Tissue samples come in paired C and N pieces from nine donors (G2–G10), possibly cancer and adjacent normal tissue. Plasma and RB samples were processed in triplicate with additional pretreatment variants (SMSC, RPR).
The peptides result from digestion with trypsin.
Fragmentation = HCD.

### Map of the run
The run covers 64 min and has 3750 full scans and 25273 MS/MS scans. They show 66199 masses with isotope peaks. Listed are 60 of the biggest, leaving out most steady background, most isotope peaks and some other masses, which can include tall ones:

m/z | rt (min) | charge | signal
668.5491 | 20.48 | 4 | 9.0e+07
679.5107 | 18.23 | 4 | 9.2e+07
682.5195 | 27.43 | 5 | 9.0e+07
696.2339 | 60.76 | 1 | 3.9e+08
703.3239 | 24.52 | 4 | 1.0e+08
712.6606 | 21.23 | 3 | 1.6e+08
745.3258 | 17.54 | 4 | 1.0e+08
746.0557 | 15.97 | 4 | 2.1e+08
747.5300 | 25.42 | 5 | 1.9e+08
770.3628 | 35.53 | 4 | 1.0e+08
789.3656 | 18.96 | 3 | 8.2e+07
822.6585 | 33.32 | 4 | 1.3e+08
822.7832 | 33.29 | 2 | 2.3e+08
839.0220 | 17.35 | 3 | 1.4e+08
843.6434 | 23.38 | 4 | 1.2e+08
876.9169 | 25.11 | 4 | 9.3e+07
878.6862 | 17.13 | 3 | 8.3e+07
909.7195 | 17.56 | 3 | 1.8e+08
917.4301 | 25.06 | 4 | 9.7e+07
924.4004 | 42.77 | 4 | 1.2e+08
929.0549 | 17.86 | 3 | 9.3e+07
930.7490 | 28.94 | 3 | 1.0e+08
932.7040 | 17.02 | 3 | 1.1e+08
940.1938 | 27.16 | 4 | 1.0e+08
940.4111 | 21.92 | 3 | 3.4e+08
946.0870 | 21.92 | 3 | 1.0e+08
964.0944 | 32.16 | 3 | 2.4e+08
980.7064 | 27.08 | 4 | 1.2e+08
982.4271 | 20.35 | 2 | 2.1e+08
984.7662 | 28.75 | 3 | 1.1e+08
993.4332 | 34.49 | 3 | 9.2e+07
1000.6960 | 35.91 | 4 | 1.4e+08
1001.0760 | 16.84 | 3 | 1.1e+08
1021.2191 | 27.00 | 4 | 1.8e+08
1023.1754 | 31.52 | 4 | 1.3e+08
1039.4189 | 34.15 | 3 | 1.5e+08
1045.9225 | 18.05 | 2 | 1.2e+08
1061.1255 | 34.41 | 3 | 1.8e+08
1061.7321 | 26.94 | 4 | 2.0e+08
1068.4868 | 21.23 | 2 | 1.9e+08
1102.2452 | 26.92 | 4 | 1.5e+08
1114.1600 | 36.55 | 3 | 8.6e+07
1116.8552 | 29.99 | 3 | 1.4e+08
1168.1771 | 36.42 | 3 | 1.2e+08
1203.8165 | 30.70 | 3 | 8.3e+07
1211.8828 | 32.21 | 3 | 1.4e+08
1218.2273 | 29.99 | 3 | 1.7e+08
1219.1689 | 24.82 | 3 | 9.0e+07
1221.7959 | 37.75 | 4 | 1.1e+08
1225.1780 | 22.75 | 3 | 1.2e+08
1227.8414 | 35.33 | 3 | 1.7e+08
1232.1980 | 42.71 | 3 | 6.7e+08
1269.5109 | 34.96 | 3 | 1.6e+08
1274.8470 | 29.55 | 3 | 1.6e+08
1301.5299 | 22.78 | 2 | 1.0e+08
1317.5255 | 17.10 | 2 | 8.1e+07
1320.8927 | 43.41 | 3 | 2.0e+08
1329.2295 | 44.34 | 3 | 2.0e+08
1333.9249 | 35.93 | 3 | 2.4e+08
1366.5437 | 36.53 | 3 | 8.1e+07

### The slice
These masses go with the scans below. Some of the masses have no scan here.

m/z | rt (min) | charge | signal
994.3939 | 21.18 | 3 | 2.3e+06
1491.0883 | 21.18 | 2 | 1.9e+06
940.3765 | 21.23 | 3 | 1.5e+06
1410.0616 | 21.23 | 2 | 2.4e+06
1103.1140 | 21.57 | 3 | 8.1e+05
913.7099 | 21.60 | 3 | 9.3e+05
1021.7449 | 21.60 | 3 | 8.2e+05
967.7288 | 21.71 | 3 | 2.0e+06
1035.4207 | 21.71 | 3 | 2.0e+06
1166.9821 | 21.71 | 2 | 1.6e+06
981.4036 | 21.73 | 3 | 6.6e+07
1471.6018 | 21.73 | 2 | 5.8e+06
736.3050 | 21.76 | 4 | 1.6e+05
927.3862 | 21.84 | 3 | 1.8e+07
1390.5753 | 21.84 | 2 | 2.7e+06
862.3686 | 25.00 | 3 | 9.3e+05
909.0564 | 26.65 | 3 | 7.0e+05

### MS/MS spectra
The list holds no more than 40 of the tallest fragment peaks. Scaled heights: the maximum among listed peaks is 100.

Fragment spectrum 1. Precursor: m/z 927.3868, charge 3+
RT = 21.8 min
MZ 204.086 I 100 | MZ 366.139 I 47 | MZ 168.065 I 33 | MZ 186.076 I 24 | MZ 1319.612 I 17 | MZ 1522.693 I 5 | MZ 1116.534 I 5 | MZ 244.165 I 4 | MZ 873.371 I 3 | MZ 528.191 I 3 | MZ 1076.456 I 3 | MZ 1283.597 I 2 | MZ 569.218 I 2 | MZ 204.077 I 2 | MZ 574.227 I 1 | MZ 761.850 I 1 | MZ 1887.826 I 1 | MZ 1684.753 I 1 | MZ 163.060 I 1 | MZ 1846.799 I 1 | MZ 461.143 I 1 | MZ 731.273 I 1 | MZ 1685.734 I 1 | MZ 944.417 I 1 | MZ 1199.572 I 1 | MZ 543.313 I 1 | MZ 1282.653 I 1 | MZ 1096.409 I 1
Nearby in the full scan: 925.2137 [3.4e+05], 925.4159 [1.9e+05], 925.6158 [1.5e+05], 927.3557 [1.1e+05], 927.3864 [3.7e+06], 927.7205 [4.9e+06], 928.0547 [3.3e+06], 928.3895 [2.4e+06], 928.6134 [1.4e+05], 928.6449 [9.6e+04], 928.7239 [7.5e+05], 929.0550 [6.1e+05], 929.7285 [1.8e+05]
Top hit: N(+1663.61)EC(+57.02)GILADPK
Confidence in the match: highly likely
Close rivals: none
Fragment assignments:
204.086: HexNAc oxonium
366.139: HexHexNAc oxonium
168.065: HexNAc-2H2O oxonium
186.076: HexNAc-H2O oxonium
1319.612: Y1+
1522.693: Y2+
1116.534: Y0+
244.165: y2+
873.371: b8+
528.191: Hex2HexNAc oxonium
574.227: b5+
761.850: Y2++
1684.753: Y3+
1846.799: Y4+
461.143: b4+
543.313: y5+

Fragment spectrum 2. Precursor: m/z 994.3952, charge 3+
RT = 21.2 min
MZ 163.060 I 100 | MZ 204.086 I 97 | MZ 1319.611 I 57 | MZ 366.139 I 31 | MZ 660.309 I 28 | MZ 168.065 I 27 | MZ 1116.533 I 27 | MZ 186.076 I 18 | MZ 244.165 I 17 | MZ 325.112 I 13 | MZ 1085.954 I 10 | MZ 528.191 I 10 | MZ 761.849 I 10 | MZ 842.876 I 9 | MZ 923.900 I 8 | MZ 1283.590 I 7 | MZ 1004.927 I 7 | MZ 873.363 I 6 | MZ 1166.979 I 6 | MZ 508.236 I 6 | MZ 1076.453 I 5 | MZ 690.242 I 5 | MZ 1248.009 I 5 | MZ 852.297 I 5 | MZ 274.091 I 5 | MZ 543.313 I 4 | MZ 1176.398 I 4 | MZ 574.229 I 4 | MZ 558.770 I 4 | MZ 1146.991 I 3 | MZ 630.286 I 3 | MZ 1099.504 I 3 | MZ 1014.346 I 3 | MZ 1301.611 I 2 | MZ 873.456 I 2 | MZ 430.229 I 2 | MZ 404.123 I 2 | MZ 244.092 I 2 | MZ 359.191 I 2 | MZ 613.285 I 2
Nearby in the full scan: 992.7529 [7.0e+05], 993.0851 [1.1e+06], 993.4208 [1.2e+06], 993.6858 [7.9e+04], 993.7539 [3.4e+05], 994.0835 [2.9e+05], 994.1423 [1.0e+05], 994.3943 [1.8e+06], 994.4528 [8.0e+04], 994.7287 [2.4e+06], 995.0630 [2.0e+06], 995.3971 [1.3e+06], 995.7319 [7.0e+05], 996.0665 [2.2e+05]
Top hit: NEC(+57.02)GILADPK with an N-glycan of about 1865 Da, composition not settled
Confidence in the match: highly likely
Close rivals: none
Fragment assignments:
204.086: HexNAc oxonium
1319.611: Y1+
366.139: HexHexNAc oxonium
660.309: Y1++
168.065: HexNAc-2H2O oxonium
1116.533: Y0+
186.076: HexNAc-H2O oxonium
244.165: y2+
528.191: Hex2HexNAc oxonium
761.849: Y2++
842.876: Y3++
923.900: Y4++
1004.927: Y5++
508.236: Y2+++
543.313: y5+
574.229: b5+
558.770: Y0++
873.456: y8+
430.229: y4+
404.123: b3+
244.092: b2+
359.191: y3+

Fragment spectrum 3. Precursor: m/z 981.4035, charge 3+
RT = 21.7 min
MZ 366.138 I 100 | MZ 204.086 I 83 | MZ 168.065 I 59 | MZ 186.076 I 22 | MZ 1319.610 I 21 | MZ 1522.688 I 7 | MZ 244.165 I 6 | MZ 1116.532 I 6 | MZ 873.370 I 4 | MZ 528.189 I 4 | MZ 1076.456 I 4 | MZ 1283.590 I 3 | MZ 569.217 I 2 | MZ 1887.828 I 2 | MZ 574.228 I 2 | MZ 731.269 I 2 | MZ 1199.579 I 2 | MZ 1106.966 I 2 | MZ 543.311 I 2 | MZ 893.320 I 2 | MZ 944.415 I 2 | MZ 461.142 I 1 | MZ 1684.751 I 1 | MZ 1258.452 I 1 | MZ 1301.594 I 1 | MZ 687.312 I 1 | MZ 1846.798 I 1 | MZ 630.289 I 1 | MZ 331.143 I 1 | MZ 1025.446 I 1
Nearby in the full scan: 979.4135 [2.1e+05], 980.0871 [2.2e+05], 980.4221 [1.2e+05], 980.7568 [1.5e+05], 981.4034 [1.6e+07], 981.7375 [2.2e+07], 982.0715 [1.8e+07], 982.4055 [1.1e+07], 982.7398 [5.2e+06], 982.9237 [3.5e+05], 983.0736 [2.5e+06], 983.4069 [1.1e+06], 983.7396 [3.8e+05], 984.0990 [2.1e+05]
Top hit: N(+1825.66)EC(+57.02)GILADPK
Confidence in the match: highly likely
Close rivals: none
Fragment assignments:
366.138: HexHexNAc oxonium
204.086: HexNAc oxonium
168.065: HexNAc-2H2O oxonium
186.076: HexNAc-H2O oxonium
1319.610: Y1+
1522.688: Y2+
244.165: y2+
1116.532: Y0+
873.370: b8+
528.189: Hex2HexNAc oxonium
574.228: b5+
543.311: y5+
461.142: b4+
1684.751: Y3+
687.312: b6+
1846.798: Y4+
331.143: internal-C(+57.02)GI

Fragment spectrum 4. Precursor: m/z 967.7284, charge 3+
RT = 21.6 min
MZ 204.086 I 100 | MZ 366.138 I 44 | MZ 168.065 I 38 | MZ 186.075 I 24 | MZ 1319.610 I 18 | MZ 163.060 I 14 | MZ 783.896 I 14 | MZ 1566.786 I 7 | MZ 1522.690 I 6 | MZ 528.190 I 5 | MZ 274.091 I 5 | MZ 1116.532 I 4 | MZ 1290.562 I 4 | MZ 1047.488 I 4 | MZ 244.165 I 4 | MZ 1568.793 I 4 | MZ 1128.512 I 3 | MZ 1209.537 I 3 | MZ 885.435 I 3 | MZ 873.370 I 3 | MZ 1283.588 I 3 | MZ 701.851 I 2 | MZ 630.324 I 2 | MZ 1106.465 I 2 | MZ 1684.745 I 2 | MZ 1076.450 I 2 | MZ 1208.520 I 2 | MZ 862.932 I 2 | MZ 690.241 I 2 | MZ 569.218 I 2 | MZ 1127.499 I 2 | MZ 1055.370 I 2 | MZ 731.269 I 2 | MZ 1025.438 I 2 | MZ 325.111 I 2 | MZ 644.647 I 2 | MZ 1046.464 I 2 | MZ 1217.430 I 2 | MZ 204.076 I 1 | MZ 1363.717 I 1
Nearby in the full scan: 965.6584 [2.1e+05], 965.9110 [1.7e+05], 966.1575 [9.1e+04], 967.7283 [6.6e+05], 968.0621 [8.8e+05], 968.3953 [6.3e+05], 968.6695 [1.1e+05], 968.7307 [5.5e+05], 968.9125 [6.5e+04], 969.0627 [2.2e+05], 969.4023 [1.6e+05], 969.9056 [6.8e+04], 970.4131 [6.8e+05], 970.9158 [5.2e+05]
Top hit: no confident match

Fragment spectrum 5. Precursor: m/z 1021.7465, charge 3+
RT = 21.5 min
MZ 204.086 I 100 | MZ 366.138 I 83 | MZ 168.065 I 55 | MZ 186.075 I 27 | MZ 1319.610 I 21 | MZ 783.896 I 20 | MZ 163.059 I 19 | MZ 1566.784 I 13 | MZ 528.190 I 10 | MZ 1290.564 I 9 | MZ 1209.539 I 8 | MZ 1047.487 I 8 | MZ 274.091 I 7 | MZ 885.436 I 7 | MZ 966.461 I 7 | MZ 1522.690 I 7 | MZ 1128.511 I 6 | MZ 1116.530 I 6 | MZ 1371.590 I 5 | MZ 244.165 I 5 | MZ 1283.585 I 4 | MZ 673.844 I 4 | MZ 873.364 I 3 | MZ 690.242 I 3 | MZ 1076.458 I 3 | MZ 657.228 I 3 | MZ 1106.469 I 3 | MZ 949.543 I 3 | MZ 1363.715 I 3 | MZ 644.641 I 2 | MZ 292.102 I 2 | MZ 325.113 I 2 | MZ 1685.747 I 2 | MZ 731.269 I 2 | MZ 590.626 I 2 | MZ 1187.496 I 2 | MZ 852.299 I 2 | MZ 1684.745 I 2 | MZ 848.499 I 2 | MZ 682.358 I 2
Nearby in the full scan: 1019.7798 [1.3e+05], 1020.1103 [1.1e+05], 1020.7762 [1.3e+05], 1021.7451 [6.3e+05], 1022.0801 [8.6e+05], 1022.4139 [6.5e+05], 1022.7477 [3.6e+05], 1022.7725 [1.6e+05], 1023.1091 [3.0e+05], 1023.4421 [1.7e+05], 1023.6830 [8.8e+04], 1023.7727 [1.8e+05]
Top hit: no confident match

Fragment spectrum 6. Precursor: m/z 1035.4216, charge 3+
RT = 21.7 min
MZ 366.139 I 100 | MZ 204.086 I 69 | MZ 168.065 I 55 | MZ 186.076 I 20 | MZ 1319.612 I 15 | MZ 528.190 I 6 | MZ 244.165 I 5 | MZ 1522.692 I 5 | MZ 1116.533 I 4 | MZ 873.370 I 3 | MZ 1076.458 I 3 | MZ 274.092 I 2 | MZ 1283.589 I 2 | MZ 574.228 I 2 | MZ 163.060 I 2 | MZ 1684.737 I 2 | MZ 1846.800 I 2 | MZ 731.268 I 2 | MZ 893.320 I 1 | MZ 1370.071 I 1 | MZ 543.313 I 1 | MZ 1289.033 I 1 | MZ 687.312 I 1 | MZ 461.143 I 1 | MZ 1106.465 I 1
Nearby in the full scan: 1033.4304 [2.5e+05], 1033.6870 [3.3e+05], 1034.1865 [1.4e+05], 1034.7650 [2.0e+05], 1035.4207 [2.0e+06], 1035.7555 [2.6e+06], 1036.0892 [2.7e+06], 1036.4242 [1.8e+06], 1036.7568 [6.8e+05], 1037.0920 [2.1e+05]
Top hit: N(+1987.71)EC(+57.02)GILADPK
Confidence in the match: highly likely
Close rivals: none
Fragment assignments:
366.139: HexHexNAc oxonium
204.086: HexNAc oxonium
168.065: HexNAc-2H2O oxonium
186.076: HexNAc-H2O oxonium
1319.612: Y1+
528.190: Hex2HexNAc oxonium
244.165: y2+
1522.692: Y2+
1116.533: Y0+
873.370: b8+
574.228: b5+
1684.737: Y3+
1846.800: Y4+
543.313: y5+
687.312: b6+
461.143: b4+

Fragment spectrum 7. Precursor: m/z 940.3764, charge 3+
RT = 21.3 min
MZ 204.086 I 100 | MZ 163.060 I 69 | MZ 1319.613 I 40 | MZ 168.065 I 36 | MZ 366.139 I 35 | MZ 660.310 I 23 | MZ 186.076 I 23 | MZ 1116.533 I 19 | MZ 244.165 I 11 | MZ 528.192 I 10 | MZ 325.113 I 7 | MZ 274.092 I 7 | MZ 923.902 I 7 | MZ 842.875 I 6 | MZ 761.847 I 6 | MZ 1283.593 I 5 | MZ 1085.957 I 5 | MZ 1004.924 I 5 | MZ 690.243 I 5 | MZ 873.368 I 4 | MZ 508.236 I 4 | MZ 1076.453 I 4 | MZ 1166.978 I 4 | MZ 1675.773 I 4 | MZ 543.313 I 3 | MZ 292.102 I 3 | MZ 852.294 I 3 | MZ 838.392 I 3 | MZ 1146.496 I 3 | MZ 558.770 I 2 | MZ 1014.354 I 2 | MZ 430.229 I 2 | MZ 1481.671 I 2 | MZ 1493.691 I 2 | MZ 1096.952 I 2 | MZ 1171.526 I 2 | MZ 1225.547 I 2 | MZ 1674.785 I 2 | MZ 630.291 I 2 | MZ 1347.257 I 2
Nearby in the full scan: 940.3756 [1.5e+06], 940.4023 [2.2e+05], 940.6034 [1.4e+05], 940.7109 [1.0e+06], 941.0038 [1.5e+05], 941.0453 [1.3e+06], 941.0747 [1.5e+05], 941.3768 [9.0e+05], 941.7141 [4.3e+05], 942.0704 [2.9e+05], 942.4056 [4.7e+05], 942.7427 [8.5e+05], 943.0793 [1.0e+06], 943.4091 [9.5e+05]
Top hit: NEC(+57.02)GILADPK carrying about 1703 Da of N-glycan of unsettled composition
Confidence in the match: highly likely
Close rivals: none
Fragment assignments:
204.086: HexNAc oxonium
1319.613: Y1+
168.065: HexNAc-2H2O oxonium
366.139: HexHexNAc oxonium
660.310: Y1++
186.076: HexNAc-H2O oxonium
1116.533: Y0+
244.165: y2+
528.192: Hex2HexNAc oxonium
923.902: Y4++
842.875: Y3++
761.847: Y2++
1004.924: Y5++
873.368: b8+
508.236: Y2+++
543.313: y5+
558.770: Y0++
430.229: y4+

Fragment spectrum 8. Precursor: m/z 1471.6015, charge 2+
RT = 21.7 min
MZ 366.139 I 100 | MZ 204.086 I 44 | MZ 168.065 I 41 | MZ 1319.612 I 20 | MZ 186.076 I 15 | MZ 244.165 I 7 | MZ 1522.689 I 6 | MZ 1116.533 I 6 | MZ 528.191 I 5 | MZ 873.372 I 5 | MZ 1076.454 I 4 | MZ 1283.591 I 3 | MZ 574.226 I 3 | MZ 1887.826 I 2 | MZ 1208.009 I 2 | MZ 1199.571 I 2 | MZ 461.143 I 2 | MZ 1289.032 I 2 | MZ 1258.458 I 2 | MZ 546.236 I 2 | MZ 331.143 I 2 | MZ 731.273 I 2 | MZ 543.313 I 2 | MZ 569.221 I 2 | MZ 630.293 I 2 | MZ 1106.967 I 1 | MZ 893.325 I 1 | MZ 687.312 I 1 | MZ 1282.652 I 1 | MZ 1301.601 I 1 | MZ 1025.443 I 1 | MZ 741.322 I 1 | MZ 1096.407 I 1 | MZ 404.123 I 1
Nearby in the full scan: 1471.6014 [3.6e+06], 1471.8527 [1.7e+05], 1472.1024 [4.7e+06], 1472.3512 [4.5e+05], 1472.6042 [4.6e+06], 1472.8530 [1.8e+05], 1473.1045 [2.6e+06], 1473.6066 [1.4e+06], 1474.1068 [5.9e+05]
Top hit: N(+1825.66)EC(+57.02)GILADPK
Confidence in the match: highly likely
Close rivals: none
Fragment assignments:
366.139: HexHexNAc oxonium
204.086: HexNAc oxonium
168.065: HexNAc-2H2O oxonium
1319.612: Y1+
186.076: HexNAc-H2O oxonium
244.165: y2+
1522.689: Y2+
1116.533: Y0+
528.191: Hex2HexNAc oxonium
873.372: b8+
574.226: b5+
461.143: b4+
546.236: a5+
331.143: internal-C(+57.02)GI
543.313: y5+
687.312: b6+
741.322: b7-NH3+
404.123: b3+

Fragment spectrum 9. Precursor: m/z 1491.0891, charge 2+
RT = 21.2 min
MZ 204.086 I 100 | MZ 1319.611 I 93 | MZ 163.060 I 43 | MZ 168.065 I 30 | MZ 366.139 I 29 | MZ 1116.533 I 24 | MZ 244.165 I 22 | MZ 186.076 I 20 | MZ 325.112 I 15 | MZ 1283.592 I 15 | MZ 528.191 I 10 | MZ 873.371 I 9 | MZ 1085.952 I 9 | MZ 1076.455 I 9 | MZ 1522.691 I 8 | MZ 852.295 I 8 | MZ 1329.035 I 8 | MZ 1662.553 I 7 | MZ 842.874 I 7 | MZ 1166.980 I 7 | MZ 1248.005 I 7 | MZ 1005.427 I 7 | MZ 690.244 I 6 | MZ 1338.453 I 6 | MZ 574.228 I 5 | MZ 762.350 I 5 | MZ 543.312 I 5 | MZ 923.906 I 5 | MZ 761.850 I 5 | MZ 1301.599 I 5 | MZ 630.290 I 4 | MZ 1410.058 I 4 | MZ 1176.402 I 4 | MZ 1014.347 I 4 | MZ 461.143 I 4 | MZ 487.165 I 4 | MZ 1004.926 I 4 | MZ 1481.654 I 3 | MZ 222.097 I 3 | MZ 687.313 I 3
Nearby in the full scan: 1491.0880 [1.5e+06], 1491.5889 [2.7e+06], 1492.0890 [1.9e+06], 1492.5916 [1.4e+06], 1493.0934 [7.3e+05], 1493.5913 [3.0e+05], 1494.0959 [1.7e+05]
Top hit: NEC(+57.02)GILADPK, glycosylated (about 1865 Da of glycan, composition uncertain)
Confidence in the match: highly likely
Close rivals: none
Fragment assignments:
204.086: HexNAc oxonium
1319.611: Y1+
168.065: HexNAc-2H2O oxonium
366.139: HexHexNAc oxonium
1116.533: Y0+
244.165: y2+
186.076: HexNAc-H2O oxonium
528.191: Hex2HexNAc oxonium
873.371: b8+
1522.691: Y2+
842.874: Y3++
1005.427: Y5++ isotope
574.228: b5+
762.350: Y2++ isotope
543.312: y5+
923.906: Y4++
761.850: Y2++
461.143: b4+
1004.926: Y5++
687.313: b6+

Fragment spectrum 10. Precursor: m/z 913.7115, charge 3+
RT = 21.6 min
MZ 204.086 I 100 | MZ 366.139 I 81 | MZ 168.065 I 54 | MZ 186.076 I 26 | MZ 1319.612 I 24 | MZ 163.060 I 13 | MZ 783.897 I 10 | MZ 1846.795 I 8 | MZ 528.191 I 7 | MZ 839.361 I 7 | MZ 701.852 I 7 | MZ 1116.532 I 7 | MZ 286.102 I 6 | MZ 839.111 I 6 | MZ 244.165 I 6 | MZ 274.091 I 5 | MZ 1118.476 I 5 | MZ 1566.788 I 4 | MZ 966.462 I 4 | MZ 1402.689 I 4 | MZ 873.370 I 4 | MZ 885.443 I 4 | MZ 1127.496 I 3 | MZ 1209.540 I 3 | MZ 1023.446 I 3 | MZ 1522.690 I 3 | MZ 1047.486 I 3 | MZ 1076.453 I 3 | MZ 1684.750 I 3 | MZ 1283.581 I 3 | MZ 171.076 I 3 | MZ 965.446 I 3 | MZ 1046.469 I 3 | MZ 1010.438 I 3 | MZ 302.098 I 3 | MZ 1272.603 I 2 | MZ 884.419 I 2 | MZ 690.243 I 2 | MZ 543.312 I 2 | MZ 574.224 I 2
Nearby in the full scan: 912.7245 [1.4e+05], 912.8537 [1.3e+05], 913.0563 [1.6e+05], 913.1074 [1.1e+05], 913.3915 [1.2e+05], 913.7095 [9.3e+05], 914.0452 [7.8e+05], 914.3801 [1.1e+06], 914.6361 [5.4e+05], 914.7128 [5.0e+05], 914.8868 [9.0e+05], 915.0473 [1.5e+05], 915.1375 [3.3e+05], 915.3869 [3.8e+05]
Top hit: NEC(+57.02)GILADPK with an N-glycan of about 1623 Da, composition not settled
Confidence in the match: highly likely
Close rivals: none
Fragment assignments:
204.086: HexNAc oxonium
366.139: HexHexNAc oxonium
168.065: HexNAc-2H2O oxonium
186.076: HexNAc-H2O oxonium
1319.612: Y1+
1846.795: Y4+
528.191: Hex2HexNAc oxonium
1116.532: Y0+
244.165: y2+
873.370: b8+
1522.690: Y2+
1684.750: Y3+
543.312: y5+
574.224: b5+

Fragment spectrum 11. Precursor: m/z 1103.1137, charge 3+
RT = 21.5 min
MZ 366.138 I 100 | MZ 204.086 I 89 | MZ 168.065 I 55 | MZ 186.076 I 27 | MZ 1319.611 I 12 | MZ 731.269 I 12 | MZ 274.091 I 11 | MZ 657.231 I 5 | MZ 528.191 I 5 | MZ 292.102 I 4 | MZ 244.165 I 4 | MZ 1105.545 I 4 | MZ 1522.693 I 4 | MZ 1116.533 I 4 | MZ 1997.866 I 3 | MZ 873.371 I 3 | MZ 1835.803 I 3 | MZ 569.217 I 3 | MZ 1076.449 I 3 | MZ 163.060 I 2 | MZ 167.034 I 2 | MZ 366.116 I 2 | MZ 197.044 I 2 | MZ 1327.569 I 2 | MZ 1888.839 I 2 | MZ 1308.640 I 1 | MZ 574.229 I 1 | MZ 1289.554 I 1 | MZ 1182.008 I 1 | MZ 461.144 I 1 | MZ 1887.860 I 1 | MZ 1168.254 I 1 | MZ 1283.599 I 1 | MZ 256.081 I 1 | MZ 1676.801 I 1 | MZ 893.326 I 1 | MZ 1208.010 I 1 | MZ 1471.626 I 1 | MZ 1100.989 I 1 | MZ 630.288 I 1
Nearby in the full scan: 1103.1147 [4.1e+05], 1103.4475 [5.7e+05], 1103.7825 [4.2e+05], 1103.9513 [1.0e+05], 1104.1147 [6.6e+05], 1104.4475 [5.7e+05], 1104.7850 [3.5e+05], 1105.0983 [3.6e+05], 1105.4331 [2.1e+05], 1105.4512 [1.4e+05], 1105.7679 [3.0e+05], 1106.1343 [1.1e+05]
Top hit: NEC(+57.02)GILADPK carrying about 2191 Da of N-glycan of unsettled composition
Confidence in the match: highly likely
Close rivals: none
Fragment assignments:
366.138: HexHexNAc oxonium
204.086: HexNAc oxonium
168.065: HexNAc-2H2O oxonium
186.076: HexNAc-H2O oxonium
1319.611: Y1+
528.191: Hex2HexNAc oxonium
244.165: y2+
1522.693: Y2+
1116.533: Y0+
873.371: b8+
574.229: b5+
461.144: b4+

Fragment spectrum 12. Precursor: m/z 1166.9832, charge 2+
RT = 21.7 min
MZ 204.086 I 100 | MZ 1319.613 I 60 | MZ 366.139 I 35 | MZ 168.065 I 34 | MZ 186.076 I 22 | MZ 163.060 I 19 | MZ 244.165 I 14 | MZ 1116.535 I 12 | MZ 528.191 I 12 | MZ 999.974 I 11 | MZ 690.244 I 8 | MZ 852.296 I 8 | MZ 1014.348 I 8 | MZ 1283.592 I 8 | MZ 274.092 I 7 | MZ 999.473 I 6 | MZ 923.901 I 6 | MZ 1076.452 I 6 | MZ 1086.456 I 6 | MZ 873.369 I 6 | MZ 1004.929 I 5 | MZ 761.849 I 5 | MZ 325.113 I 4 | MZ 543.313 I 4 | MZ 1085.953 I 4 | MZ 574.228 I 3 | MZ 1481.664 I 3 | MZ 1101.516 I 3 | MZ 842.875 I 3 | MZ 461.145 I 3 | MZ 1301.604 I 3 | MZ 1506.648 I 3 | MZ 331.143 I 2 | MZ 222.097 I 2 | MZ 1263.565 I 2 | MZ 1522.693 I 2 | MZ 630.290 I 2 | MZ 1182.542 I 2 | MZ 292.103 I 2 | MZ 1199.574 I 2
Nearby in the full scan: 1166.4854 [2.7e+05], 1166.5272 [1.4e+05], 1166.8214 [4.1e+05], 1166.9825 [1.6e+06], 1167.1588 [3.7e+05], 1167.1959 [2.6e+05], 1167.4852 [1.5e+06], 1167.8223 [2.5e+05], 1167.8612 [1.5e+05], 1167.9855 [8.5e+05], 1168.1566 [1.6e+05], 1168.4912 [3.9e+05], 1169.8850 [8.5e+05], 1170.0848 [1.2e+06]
Top hit: NEC(+57.02)GILADPK plus an N-glycan near 1216 Da; its composition is open
Confidence in the match: highly likely
Close rivals: none
Fragment assignments:
204.086: HexNAc oxonium
1319.613: Y1+
366.139: HexHexNAc oxonium
168.065: HexNAc-2H2O oxonium
186.076: HexNAc-H2O oxonium
244.165: y2+
1116.535: Y0+
528.191: Hex2HexNAc oxonium
923.901: Y4++
873.369: b8+
1004.929: Y5++
761.849: Y2++
543.313: y5+
574.228: b5+
842.875: Y3++
461.145: b4+
331.143: internal-C(+57.02)GI
1522.693: Y2+

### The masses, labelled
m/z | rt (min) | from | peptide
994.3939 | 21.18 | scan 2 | NEC(+57.02)GILADPK with an N-glycan of about 1865 Da, composition not settled
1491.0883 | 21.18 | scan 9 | NEC(+57.02)GILADPK with an N-glycan of about 1865 Da, composition not settled
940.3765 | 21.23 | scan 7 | NEC(+57.02)GILADPK with an N-glycan of about 1703 Da, composition not settled
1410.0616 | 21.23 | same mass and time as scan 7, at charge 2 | NEC(+57.02)GILADPK, glycosylated (about 1703 Da of glycan, composition uncertain)
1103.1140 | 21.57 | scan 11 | NEC(+57.02)GILADPK carrying about 2191 Da of N-glycan of unsettled composition
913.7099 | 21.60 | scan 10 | NEC(+57.02)GILADPK carrying about 1623 Da of N-glycan of unsettled composition
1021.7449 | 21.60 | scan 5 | unlabelled
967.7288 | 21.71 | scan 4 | unlabelled
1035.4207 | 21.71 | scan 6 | N(+1987.71)EC(+57.02)GILADPK
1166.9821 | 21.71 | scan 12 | NEC(+57.02)GILADPK plus an N-glycan near 1216 Da; its composition is open
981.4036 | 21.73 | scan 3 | N(+1825.66)EC(+57.02)GILADPK
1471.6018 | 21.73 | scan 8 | N(+1825.66)EC(+57.02)GILADPK
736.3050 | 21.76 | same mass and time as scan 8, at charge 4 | N(+1825.66)EC(+57.02)GILADPK
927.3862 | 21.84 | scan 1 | N(+1663.61)EC(+57.02)GILADPK
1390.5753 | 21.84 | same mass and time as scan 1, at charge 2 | N(+1663.61)EC(+57.02)GILADPK
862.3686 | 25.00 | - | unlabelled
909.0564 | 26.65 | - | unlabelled